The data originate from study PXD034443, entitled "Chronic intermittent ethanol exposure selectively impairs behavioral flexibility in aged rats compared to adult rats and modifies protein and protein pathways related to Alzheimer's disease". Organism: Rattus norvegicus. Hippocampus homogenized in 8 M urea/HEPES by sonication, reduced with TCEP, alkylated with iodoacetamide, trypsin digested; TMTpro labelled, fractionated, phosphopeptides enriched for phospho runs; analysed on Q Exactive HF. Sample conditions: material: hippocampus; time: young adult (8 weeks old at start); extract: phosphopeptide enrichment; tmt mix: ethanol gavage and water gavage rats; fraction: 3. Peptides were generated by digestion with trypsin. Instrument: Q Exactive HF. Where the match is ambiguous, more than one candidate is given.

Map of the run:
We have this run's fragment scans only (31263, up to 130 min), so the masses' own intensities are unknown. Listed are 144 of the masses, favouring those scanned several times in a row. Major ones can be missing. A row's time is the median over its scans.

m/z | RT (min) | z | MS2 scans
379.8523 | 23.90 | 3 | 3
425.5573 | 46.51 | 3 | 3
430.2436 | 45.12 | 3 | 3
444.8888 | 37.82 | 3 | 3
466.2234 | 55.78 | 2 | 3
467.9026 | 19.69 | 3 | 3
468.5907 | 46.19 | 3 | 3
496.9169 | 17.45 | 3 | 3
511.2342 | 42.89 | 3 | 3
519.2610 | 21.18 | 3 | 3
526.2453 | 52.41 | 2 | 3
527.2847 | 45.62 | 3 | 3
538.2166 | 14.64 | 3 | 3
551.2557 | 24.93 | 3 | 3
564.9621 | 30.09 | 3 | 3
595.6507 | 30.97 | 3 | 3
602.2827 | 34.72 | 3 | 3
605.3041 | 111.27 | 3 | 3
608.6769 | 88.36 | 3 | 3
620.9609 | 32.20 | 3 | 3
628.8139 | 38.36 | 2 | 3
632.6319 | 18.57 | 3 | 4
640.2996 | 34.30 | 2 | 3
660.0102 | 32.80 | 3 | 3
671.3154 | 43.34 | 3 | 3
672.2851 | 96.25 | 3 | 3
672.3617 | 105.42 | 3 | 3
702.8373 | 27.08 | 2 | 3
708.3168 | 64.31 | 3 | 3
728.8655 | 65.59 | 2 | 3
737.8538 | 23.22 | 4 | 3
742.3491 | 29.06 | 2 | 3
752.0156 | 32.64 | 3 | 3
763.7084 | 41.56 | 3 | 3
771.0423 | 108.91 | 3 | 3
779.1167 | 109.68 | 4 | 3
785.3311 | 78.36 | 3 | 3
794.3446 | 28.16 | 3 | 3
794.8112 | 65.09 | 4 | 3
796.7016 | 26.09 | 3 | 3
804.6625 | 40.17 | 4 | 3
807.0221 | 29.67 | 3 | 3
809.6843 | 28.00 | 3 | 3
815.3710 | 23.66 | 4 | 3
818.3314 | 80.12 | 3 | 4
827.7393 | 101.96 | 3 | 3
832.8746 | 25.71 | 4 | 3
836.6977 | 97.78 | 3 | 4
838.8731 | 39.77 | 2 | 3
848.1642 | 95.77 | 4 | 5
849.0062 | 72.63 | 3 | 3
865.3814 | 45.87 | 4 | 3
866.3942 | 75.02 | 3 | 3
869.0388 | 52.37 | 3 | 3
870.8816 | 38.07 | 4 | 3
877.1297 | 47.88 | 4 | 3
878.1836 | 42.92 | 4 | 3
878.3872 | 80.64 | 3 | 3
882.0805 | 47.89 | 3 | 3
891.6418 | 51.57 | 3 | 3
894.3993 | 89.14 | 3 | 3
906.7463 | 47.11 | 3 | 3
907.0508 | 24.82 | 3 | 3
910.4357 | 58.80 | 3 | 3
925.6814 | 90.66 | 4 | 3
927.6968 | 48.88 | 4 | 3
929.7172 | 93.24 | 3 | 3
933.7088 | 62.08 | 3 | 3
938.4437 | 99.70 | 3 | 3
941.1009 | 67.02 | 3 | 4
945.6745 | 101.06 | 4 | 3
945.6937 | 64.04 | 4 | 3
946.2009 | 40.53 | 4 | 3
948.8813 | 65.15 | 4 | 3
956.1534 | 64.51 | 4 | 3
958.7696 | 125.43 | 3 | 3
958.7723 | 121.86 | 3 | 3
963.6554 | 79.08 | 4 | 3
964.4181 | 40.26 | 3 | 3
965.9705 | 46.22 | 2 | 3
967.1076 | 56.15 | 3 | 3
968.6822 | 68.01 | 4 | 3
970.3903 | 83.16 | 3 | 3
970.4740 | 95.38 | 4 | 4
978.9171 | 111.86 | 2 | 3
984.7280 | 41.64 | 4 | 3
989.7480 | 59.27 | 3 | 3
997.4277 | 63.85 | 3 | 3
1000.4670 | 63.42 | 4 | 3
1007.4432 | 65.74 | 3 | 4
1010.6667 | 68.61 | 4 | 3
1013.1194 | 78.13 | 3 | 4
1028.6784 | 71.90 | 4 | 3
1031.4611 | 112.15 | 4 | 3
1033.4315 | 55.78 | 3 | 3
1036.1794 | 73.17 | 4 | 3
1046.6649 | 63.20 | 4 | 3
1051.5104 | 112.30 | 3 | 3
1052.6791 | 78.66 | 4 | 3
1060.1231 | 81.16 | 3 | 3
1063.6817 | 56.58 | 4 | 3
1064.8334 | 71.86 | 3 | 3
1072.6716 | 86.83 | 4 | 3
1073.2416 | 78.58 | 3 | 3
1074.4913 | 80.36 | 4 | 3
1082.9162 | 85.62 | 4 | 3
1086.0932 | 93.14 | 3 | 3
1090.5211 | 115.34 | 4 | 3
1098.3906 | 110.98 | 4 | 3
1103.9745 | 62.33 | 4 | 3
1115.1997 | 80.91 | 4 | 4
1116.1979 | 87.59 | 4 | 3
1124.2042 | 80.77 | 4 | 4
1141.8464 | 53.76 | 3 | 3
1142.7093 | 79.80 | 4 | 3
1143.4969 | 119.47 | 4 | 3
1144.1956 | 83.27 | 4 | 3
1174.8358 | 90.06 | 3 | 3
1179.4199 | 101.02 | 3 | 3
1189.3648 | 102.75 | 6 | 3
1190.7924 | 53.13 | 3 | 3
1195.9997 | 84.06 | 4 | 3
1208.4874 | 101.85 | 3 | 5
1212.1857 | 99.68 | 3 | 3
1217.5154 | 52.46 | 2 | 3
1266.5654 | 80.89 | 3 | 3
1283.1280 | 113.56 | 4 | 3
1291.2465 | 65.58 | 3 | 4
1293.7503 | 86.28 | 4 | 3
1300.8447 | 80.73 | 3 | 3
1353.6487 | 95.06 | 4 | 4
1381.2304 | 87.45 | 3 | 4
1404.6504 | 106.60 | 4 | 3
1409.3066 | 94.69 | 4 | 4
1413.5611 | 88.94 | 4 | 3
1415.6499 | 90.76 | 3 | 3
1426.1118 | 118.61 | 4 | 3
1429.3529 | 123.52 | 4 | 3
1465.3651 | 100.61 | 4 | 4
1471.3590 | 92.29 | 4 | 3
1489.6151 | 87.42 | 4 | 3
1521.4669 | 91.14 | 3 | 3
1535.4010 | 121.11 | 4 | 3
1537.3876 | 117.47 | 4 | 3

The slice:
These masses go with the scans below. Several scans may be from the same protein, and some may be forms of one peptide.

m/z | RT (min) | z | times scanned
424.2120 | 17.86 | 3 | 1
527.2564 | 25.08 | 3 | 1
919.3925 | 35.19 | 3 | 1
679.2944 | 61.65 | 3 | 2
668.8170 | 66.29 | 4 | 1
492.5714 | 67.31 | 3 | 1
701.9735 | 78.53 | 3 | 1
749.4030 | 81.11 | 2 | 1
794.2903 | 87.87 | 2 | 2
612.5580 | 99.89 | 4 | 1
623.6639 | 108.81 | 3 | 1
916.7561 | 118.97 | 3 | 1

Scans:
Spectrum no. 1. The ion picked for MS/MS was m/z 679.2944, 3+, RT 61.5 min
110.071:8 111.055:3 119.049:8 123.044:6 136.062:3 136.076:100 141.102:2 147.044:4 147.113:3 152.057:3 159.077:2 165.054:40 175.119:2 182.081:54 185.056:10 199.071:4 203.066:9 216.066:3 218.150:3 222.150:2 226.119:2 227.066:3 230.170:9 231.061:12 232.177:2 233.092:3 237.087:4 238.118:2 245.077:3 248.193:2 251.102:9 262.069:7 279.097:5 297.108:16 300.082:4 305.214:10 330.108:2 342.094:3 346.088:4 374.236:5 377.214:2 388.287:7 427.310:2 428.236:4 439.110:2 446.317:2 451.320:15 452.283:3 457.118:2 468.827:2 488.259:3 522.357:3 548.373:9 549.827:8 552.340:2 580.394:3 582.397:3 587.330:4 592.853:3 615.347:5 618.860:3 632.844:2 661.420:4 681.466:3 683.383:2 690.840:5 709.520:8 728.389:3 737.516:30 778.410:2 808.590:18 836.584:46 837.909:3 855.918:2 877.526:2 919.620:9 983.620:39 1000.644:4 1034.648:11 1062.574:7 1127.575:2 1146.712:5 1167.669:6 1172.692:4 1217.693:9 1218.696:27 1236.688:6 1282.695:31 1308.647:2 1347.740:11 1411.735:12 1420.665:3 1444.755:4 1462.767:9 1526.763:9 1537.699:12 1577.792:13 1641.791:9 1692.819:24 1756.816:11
Peptide: [TMTpro]-K[TMTpro]VM[Oxidation]DS[Phospho]DEDDDY (confident, 99%)
From: Programmed cell death 5 (Pdcd5, A0ABK0M823)
Interpreted peaks:
immonium Y: 136.08
y1: 182.08
b2: 836.58
b3: 983.62
b6-H3PO4: 1282.70
b1: 737.52
a2: 808.59
y2: 297.11
b7-H3PO4: 1411.74
DD internal: 231.06
b10-H3PO4: 1756.82
b4-CH4SO: 1034.65
cleaved tag: 305.21
b9-H3PO4: 1641.79
b8-H3PO4: 1526.76
b3-CH4SO: 919.62
DD-CO internal: 203.07
b4^2: 549.83
a1: 709.52
b5-H3PO4: 1167.67
y2-H2O: 279.10
b6^2: 690.84
DDD internal: 346.09
DE-H2O internal: 227.07
DE internal: 245.08

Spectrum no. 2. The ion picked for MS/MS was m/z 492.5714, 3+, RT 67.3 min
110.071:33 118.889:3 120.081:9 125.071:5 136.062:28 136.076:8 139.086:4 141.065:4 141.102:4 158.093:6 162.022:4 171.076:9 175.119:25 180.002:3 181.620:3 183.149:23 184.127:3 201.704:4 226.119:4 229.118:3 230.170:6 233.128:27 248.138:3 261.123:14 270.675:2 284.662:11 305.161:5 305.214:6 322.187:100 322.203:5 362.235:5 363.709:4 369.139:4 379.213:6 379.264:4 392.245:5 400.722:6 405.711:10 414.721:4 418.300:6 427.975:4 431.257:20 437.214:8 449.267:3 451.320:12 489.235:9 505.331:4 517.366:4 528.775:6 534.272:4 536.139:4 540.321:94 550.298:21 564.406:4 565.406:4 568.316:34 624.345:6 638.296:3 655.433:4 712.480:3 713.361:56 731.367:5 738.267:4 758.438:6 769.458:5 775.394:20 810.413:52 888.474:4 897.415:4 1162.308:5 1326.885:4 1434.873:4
Peptide: [TMTpro]-GS[Phospho]HPYIDFR (confident, 99%)
From: High affinity 3',5'-cyclic-AMP phosphodiesterase 7A (Pde7a, O08593)
Interpreted peaks:
y2: 322.19
y5: 713.36
y6: 810.41
b3-H3PO4: 568.32
immonium H: 110.07
PY-CO internal: 233.13
y1: 175.12
y4: 550.30
b2-H3PO4: 431.26
PY internal: 261.12
b3-H3PO4^2: 284.66
y6^2: 405.71
immonium F: 120.08
PYID internal: 489.24
y3: 437.21
immonium Y: 136.08
y1-NH3: 158.09
cleaved tag: 305.21
b7-H3PO4^2: 528.78
y2-NH3: 305.16
b1: 362.24
b5-H3PO4^2: 414.72
a3: 638.30
ID internal: 229.12

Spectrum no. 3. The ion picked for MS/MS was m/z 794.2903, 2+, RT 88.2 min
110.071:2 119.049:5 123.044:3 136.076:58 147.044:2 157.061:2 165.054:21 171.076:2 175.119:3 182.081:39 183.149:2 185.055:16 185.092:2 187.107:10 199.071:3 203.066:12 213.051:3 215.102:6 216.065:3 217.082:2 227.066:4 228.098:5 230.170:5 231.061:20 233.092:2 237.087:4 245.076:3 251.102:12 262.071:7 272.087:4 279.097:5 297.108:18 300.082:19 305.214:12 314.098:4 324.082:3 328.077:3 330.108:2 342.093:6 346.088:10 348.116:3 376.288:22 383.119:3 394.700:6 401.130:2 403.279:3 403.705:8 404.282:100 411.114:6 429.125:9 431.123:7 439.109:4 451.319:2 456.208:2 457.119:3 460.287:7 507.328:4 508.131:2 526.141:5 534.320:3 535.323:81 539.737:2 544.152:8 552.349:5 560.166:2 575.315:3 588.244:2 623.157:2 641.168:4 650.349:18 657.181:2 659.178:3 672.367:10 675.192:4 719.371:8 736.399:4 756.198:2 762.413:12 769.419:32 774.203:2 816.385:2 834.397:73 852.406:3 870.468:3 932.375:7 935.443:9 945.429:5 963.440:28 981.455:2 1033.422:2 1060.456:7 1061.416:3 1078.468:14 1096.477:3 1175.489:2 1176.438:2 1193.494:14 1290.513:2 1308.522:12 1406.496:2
Relative to scan 1, the neutral mass is about 448.30 Da lighter. Recurring here: scan 1's y1 and y2. Moved by the same mass: scan 1's b3 to 535.32 (b2 here).
Peptide: [TMTpro]-VMDS[Phospho]DEDDDY (confident, 99%)
From: Programmed cell death 5 (Pdcd5, A0ABK0M823)
Interpreted peaks:
b1: 404.28
b2: 535.32
b5-H3PO4: 834.40
immonium Y: 136.08
y1: 182.08
b6-H3PO4: 963.44
a1: 376.29
DD internal: 231.06
y2: 297.11
b3: 650.35
b7-H3PO4: 1078.47
b8-H3PO4: 1193.49
DD-CO internal: 203.07
cleaved tag: 305.21
b9-H3PO4: 1308.52
DDD internal: 346.09
b4-H3PO4: 719.37
b5: 932.38
y2-H2O: 279.10
DE-H2O internal: 227.07
a2: 507.33
DE internal: 245.08
b6: 1061.42
DE-CO internal: 217.08
b7: 1176.44
b9: 1406.50
a6: 1033.42

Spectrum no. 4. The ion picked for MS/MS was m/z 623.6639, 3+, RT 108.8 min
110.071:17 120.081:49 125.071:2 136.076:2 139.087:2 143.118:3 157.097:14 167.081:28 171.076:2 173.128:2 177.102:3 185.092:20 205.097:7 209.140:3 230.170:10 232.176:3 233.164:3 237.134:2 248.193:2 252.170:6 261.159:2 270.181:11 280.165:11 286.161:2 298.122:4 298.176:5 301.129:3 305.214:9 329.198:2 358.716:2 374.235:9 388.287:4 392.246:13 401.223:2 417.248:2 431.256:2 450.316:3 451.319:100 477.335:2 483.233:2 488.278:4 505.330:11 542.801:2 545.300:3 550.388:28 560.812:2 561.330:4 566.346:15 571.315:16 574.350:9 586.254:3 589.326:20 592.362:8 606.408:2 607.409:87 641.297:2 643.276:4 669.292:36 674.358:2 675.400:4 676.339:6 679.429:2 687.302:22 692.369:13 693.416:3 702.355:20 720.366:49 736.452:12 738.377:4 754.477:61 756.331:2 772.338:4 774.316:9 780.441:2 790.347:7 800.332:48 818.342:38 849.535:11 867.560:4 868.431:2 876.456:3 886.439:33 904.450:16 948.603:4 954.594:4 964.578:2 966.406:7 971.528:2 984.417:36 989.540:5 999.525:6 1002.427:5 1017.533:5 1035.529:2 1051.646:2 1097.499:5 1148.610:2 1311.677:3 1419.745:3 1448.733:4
Peptide: [TMTpro]-S[Phospho]GGTMPSIFGVK[TMTpro] (confident, 98%)
From: APC membrane recruitment protein 2 (Amer2, A0A0G2JWK6)
Interpreted peaks:
y1: 451.32
y3: 607.41
y4: 754.48
b5-H3PO4: 720.37
immonium F: 120.08
b5-H2O: 800.33
b5: 818.34
b7-H2O: 984.42
b4-H2O: 669.29
PS-H2O internal: 167.08
y2: 550.39
b4: 687.30
PS internal: 185.09
b4-H3PO4: 589.33
b7-H3PO4: 904.45
GV internal: 157.10
PSI-H2O internal: 280.17
cleaved tag: 305.21
FG internal: 205.10
a5: 790.35
PSI internal: 298.18
b8-H2O: 1097.50
b8-H3PO4: 1017.53
b7: 1002.43
y6: 954.59
y5: 867.56
b3-H3PO4: 488.28
IF-CO internal: 233.16
b3: 586.25
FG-CO internal: 177.10
y7: 1051.65
IF internal: 261.16
IFGV internal: 417.25
b2-H3PO4: 431.26

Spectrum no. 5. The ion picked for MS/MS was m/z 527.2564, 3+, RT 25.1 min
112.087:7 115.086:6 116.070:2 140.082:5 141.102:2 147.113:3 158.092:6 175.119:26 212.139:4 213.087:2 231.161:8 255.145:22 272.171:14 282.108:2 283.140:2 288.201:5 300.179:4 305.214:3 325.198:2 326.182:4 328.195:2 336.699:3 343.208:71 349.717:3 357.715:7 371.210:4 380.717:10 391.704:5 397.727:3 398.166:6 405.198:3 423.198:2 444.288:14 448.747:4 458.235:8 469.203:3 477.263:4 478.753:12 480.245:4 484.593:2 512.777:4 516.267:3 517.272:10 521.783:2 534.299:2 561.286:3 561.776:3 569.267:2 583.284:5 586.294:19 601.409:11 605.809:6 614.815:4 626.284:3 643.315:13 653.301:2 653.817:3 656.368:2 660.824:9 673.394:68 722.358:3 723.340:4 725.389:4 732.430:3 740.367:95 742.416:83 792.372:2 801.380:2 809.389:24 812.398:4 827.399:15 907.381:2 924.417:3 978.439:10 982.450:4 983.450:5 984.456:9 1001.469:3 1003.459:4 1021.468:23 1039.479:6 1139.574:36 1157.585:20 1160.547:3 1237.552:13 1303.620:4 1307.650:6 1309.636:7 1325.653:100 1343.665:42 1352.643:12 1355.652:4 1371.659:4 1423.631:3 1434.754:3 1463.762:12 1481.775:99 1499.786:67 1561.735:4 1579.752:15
Peptide: [TMTpro]-RPDS[Phospho]PGQDAPR (confident, 99%)
From: APC membrane recruitment protein 2 (Amer2, A0A0G2JWK6)
Interpreted peaks:
y7: 740.37
b4-H3PO4: 742.42
y3: 343.21
b3: 673.39
b8-H3PO4: 1139.57
y1: 175.12
y8-H3PO4: 809.39
y10-H3PO4: 1021.47
y2-NH3: 255.15
y5: 586.29
precursor: 1579.75
y2: 272.17
y6: 643.32
b8: 1237.55
b1^2: 231.16
y4: 458.24
immonium R-NH3: 112.09
b9-H3PO4^2: 605.81
y1-NH3: 158.09
PGQD internal: 398.17
y7-NH3: 723.34
y3-NH3: 326.18
b7-H3PO4^2: 512.78
b6-H3PO4^2: 448.75
y7-H2O: 722.36
y8-H3PO4^2: 405.20
PGQDA internal: 469.20
y6-NH3: 626.28
y9-H3PO4: 924.42
cleaved tag: 305.21
b3-NH3: 656.37
y3-H2O: 325.20
PD internal: 213.09
b3-H2O^2: 328.20
PGQ internal: 283.14
y5-NH3: 569.27

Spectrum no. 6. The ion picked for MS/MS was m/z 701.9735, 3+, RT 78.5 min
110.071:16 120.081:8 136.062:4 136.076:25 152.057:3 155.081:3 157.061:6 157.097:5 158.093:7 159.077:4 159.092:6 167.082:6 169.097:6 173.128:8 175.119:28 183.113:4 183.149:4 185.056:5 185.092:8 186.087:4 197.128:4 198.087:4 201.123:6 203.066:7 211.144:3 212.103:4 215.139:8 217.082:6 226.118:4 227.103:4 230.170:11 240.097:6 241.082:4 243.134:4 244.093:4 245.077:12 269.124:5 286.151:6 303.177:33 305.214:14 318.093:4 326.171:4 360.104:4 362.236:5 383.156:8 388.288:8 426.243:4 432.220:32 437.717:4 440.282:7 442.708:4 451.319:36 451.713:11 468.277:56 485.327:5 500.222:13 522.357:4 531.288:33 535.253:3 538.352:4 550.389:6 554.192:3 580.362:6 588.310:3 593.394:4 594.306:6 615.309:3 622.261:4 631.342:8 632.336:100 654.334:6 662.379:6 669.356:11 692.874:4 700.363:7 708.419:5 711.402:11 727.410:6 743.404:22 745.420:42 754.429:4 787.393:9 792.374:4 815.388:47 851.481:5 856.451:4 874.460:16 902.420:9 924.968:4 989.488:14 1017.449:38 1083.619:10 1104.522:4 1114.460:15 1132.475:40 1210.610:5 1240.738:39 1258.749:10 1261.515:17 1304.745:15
Peptide: [TMTpro]-YYS[Phospho]DSDDELTVEQR (probable, 90%); or [TMTpro]-YYSDS[Phospho]DDELTVEQR (unlikely, 5%)
Too few site-determining ions to place the modification firmly.
From: Biorientation of chromosomes in cell division 1-like 1 (Bod1l1, M0RC54)
Interpreted peaks, taking the likeliest candidate:
y5: 632.34
b1: 468.28
b4-H3PO4: 815.39
y6: 745.42
b7-H3PO4: 1132.48
b6-H3PO4: 1017.45
y2: 303.18
y4: 531.29
y3: 432.22
y1: 175.12
immonium Y: 136.08
b8-H3PO4: 1261.52
y7: 874.46
cleaved tag: 305.21
y8: 989.49
DE internal: 245.08
b5-H3PO4: 902.42
b2: 631.34
TV-CO internal: 173.13
LT internal: 215.14
DS internal: 203.07
b3-H3PO4: 700.36
a1: 440.28
y1-NH3: 158.09
y2-NH3: 286.15
y6-H2O: 727.41
DE-CO internal: 217.08
TV internal: 201.12
DS-H2O internal: 185.06
DSD internal: 318.09
DDE internal: 360.10
LT-H2O internal: 197.13
TV-H2O internal: 183.11
y9: 1104.52
y7-H2O: 856.45
EL internal: 243.13
y5-NH3: 615.31

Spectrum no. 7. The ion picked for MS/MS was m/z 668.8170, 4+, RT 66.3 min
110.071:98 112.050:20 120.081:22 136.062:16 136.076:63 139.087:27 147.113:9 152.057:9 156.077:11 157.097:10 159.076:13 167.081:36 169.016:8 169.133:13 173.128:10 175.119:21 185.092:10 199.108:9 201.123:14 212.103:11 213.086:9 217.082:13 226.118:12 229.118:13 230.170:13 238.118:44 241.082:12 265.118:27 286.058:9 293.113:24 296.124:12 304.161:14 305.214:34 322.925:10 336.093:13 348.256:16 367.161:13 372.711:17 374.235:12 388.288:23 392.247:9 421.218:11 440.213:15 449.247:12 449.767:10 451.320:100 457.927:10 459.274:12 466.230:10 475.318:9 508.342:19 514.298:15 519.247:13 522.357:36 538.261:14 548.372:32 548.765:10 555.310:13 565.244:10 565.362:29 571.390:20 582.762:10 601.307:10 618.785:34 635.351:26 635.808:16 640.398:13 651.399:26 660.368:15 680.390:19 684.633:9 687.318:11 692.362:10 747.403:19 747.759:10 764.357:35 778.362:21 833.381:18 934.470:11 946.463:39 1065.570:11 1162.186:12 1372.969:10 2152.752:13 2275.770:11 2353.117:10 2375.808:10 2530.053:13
Peptide: [TMTpro]-LGC[Carbamidomethyl]HSFDDHLS[Phospho]PNQDGGK[TMTpro] (probable, 90%); or [TMTpro]-LGC[Carbamidomethyl]HS[Phospho]FDDHLSPNQDGGK[TMTpro] (unlikely, 10%)
Too few site-determining ions to place the modification firmly.
From: Unc-80 homolog, NALCN channel complex subunit (Unc80, D3ZXX3)
Interpreted peaks, taking the likeliest candidate:
y1: 451.32
immonium H: 110.07
b8^2: 618.79
cleaved tag: 305.21
y3: 565.36
b3: 635.35
immonium F: 120.08
b11-H3PO4^2: 778.36
y4: 680.39
y2: 508.34
b9^2: 687.32
b5-H2O^2: 421.22
b2: 475.32

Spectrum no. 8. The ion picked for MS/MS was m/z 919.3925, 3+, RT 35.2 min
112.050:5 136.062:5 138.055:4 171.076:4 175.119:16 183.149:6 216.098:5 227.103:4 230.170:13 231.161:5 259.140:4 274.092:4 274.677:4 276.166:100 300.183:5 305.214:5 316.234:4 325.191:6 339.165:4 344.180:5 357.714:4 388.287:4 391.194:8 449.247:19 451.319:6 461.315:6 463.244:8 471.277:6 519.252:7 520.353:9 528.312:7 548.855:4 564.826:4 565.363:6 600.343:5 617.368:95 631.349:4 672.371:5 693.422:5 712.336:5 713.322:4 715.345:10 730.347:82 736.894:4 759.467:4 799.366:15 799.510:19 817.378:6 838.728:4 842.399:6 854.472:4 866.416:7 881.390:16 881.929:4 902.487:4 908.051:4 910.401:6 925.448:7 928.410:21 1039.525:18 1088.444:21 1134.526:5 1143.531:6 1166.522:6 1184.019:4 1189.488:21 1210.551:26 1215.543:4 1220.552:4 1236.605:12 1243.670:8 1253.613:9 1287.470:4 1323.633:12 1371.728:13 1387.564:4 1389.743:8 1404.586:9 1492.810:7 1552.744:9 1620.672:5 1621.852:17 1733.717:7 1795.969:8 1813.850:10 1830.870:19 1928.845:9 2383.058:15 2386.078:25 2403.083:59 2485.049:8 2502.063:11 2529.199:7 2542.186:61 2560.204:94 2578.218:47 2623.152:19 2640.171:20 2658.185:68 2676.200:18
Peptide: [TMTpro]-RSS[Phospho]PINSQSQTC[Carbamidomethyl]ES[Phospho]PNQDTR (probable, 90%); or [TMTpro]-RS[Phospho]SPINSQSQTC[Carbamidomethyl]ES[Phospho]PNQDTR (unlikely, 5%)
Too few site-determining ions to place the modification firmly.
From: Unc-80 homolog, NALCN channel complex subunit (Unc80, D3ZXX3)
Interpreted peaks, taking the likeliest candidate:
y2: 276.17
b3-H3PO4: 617.37
y6: 730.35
y10-H3PO4: 1189.49
y9-H3PO4: 1088.44
y8-H3PO4: 928.41
b6: 1039.53
y1: 175.12
y7-H3PO4: 799.37
b10-H3PO4: 1371.73
b8-H2O: 1236.61
b9-H2O: 1323.63
b3: 715.35
b11-H2O: 1552.74
a2: 520.35
y12-H3PO4: 1404.59
b14-H3PO4: 1928.85
b5^2: 463.24
b9-H3PO4: 1243.67
y3: 391.19
y15-H3PO4: 1733.72
y4: 519.25
b6-H3PO4^2: 471.28
b1: 461.32
SQ internal: 216.10
b1^2: 231.16
y6-H2O: 712.34
cleaved tag: 305.21
y2-NH3: 259.14
y6-NH3: 713.32
b2^2: 274.68
b11-H3PO4^2: 736.89
b4-H3PO4^2: 357.71
y10: 1287.47

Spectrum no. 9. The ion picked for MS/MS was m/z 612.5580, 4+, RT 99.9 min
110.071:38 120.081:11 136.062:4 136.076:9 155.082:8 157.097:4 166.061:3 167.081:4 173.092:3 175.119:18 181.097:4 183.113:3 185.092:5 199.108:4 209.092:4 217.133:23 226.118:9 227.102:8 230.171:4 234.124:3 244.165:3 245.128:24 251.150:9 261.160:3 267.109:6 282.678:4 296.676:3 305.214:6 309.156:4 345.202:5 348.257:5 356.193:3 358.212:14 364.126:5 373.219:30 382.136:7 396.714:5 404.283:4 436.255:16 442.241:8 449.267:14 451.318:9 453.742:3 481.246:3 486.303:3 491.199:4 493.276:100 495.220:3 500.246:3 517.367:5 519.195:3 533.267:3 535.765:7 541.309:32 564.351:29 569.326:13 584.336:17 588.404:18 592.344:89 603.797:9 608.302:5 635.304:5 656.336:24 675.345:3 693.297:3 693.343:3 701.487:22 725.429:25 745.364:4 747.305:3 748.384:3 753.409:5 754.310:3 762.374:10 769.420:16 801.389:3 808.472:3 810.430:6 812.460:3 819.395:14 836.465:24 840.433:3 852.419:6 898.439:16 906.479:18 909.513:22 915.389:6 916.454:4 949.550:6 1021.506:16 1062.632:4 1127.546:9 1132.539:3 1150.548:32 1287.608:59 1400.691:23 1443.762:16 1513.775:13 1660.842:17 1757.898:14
Peptide: [TMTpro]-MGVPFLLHEDHLDVS[Phospho]PTR (confident, 99%)
From: Unc-80 homolog, NALCN channel complex subunit (Unc80, D3ZXX3)
Interpreted peaks:
b2: 493.28
b3: 592.34
y11-H3PO4: 1287.61
immonium H: 110.07
y5-H3PO4: 541.31
y10-H3PO4: 1150.55
y3: 373.22
a3: 564.35
b5: 836.47
y6-H3PO4: 656.34
PF internal: 245.13
y12-H3PO4: 1400.69
PF-CO internal: 217.13
y1: 175.12
y8-H3PO4: 906.48
y14-H3PO4: 1660.84
b1: 436.26
y9-H3PO4: 1021.51
b10: 1443.76
y7-H3PO4: 769.42
y15-H3PO4: 1757.90
PFL internal: 358.21
y13-H3PO4: 1513.78
immonium F: 120.08
LH internal: 251.15
y4-H3PO4: 442.24
HED internal: 382.14
cleaved tag: 305.21
HE internal: 267.11
b6: 949.55
precursor-NH3^4: 608.30
VS[Phospho]P internal: 364.13
PT internal: 199.11
GV internal: 157.10
b7: 1062.63
PT-H2O internal: 181.10
y6: 754.31
y11^2: 693.30
HEDH internal: 519.20
FL internal: 261.16
LHED internal: 495.22
a5: 808.47
y8-H3PO4^2: 453.74
y3-NH3: 356.19

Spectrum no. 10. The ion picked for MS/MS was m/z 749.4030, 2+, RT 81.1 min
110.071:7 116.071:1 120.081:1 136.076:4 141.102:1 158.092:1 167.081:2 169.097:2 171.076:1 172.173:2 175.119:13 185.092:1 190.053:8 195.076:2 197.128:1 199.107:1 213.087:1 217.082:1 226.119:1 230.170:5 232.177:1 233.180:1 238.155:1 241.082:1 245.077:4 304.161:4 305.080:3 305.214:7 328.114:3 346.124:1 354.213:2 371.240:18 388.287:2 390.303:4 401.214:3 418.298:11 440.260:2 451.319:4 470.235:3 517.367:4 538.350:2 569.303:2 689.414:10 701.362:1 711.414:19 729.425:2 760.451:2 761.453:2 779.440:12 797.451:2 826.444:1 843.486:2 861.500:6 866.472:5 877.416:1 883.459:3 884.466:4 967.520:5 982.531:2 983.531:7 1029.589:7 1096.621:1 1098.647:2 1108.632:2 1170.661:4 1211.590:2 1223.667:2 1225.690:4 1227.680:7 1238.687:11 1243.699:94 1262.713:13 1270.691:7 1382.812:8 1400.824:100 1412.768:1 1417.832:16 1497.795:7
Peptide: [TMTpro]-LVGDATVS[Phospho]PVR (confident, 99%)
From: D-aspartate oxidase (Ddo, D3ZDM7)
Interpreted peaks:
y7-H3PO4: 711.41
y3: 371.24
y1: 175.12
b1: 418.30
b4: 689.41
precursor: 1497.80
b8-H3PO4: 1029.59
cleaved tag: 305.21
b6: 861.50
b2: 517.37
a1: 390.30
y9-H3PO4: 883.46
y10-H3PO4: 982.53
y4-H3PO4: 440.26
b6-H2O: 843.49
b5: 760.45
y3-NH3: 354.21
y8-H3PO4: 826.44
y1-NH3: 158.09

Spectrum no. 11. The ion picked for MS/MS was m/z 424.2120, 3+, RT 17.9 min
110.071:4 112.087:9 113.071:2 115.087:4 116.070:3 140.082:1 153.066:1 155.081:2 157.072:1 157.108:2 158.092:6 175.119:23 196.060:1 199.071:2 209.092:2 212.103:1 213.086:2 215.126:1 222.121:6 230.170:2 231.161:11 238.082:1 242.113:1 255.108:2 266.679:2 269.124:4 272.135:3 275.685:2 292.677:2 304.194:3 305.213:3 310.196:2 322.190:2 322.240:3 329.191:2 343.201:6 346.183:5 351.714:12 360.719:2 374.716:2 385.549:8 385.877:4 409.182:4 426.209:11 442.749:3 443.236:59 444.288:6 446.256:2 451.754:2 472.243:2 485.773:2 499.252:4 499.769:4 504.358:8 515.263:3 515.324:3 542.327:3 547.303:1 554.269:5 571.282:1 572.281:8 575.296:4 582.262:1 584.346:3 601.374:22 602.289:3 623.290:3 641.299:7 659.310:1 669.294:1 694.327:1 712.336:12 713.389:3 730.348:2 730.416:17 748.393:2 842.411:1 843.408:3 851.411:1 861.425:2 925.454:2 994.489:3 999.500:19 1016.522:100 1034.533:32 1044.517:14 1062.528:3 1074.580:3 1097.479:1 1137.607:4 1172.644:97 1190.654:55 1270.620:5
Peptide: [TMTpro]-RAS[Phospho]EPGNR (confident, 99%)
From: Sodium/hydrogen exchanger 2 (Slc9a2, P48763)
Interpreted peaks:
y4: 443.24
y1: 175.12
b3-H3PO4: 601.37
b4-H3PO4: 730.42
y7-H3PO4: 712.34
b1^2: 231.16
y4-NH3: 426.21
immonium R-NH3: 112.09
y5: 572.28
a2: 504.36
y6-H3PO4: 641.30
y4^2: 222.12
y1-NH3: 158.09
precursor: 1270.62
y3: 346.18
y5-H2O: 554.27
b7-H3PO4^2: 499.77
PGN internal: 269.12
b6-H3PO4^2: 442.75
cleaved tag: 305.21
y2-NH3: 272.14
b2-NH3: 515.32
b2^2: 266.68
y1-H2O: 157.11
b5: 925.45

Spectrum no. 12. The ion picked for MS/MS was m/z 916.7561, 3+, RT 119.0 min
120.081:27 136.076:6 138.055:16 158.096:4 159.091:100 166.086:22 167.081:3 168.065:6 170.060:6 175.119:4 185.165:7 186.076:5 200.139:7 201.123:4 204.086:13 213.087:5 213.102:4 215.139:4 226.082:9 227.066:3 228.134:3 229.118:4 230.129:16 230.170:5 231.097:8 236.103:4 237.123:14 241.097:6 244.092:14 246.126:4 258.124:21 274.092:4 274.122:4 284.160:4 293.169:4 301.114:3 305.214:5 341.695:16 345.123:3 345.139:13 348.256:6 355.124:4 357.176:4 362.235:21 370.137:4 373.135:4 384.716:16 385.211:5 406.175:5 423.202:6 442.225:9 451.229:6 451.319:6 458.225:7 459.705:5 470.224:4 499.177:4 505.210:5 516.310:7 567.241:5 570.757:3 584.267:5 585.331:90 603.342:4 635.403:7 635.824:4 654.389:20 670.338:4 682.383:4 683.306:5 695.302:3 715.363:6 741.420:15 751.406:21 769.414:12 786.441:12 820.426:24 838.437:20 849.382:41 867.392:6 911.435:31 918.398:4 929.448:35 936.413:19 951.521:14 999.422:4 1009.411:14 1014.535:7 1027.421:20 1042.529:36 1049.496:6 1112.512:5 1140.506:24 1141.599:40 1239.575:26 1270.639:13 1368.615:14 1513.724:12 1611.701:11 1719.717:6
Peptide: [TMTpro]-GPGS[Phospho]PSC[Carbamidomethyl]LVENEGSLTENIWAF (confident, 99%)
From: SH2 domain containing 5 (Sh2d5, A0A096MJD8)
Interpreted peaks:
immonium W: 159.09
b4-H3PO4: 585.33
b6-H2O: 849.38
b9-H3PO4: 1141.60
b8-H3PO4: 1042.53
b7-H3PO4: 929.45
immonium F: 120.08
b9: 1239.58
b8: 1140.51
y1: 166.09
WA internal: 258.12
b1: 362.24
b7: 1027.42
WA-CO internal: 230.13
EN internal: 244.09
b7-H2O: 1009.41
y2: 237.12
b10: 1368.62
b10-H3PO4: 1270.64
TEN internal: 345.14
b12-H3PO4: 1513.72
b6-H3PO4: 769.41
b12: 1611.70
EN-H2O internal: 226.08
TE internal: 231.10
b3: 516.31
NI-CO internal: 200.14
LTEN internal: 458.23
b6: 867.39
y3: 423.20
TE-H2O internal: 213.09
a8: 1112.51
cleaved tag: 305.21
b4: 683.31
C[Carbamidomethyl]L internal: 274.12
VE internal: 229.12
a7: 999.42
ENE internal: 373.14
ENE-H2O internal: 355.12
b5-H3PO4: 682.38
C[Carbamidomethyl]L-CO internal: 246.13
SL internal: 201.12
ENI internal: 357.18
LT internal: 215.14
NI internal: 228.13
PSC[Carbamidomethyl] internal: 345.12
NEG internal: 301.11

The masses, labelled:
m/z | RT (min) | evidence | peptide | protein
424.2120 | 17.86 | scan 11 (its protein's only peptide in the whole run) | [TMTpro]-RAS[Phospho]EPGNR | Slc9a2 (rests on one peptide)
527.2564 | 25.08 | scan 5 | [TMTpro]-RPDS[Phospho]PGQDAPR | Amer2
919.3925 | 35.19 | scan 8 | [TMTpro]-RSS[Phospho]PINSQSQTC[Carbamidomethyl]ES[Phospho]PNQDTR (site uncertain) | Unc80
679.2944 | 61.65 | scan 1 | [TMTpro]-K[TMTpro]VM[Oxidation]DS[Phospho]DEDDDY | Pdcd5
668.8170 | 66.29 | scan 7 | [TMTpro]-LGC[Carbamidomethyl]HSFDDHLS[Phospho]PNQDGGK[TMTpro] (site uncertain) | Unc80
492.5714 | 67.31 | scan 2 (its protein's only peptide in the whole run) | [TMTpro]-GS[Phospho]HPYIDFR | Pde7a (rests on one peptide)
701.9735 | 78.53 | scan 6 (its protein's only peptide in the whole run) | [TMTpro]-YYS[Phospho]DSDDELTVEQR (site uncertain) | Bod1l1 (rests on one peptide)
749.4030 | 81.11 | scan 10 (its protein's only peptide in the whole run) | [TMTpro]-LVGDATVS[Phospho]PVR | Ddo (rests on one peptide)
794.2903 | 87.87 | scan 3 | [TMTpro]-VMDS[Phospho]DEDDDY | Pdcd5
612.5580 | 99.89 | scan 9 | [TMTpro]-MGVPFLLHEDHLDVS[Phospho]PTR | Unc80
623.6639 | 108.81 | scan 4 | [TMTpro]-S[Phospho]GGTMPSIFGVK[TMTpro] | Amer2
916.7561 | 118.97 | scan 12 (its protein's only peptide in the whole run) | [TMTpro]-GPGS[Phospho]PSC[Carbamidomethyl]LVENEGSLTENIWAF | Sh2d5 (rests on one peptide)

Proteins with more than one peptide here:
- Scans 1 and 3: 2 peptides of Programmed cell death 5 (Pdcd5, A0ABK0M823). These scans cover residues 126-136 of its 136 residues.
- Scans 4 and 5: 2 peptides of APC membrane recruitment protein 2 (Amer2, A0A0G2JWK6). These scans cover residues 70-81 and 240-250 of its 614 residues.
- Scans 7, 8 and 9: 3 peptides of Unc-80 homolog, NALCN channel complex subunit (Unc80, D3ZXX3). These scans cover residues 244-263, 473-490 and 1159-1176 of its 3332 residues.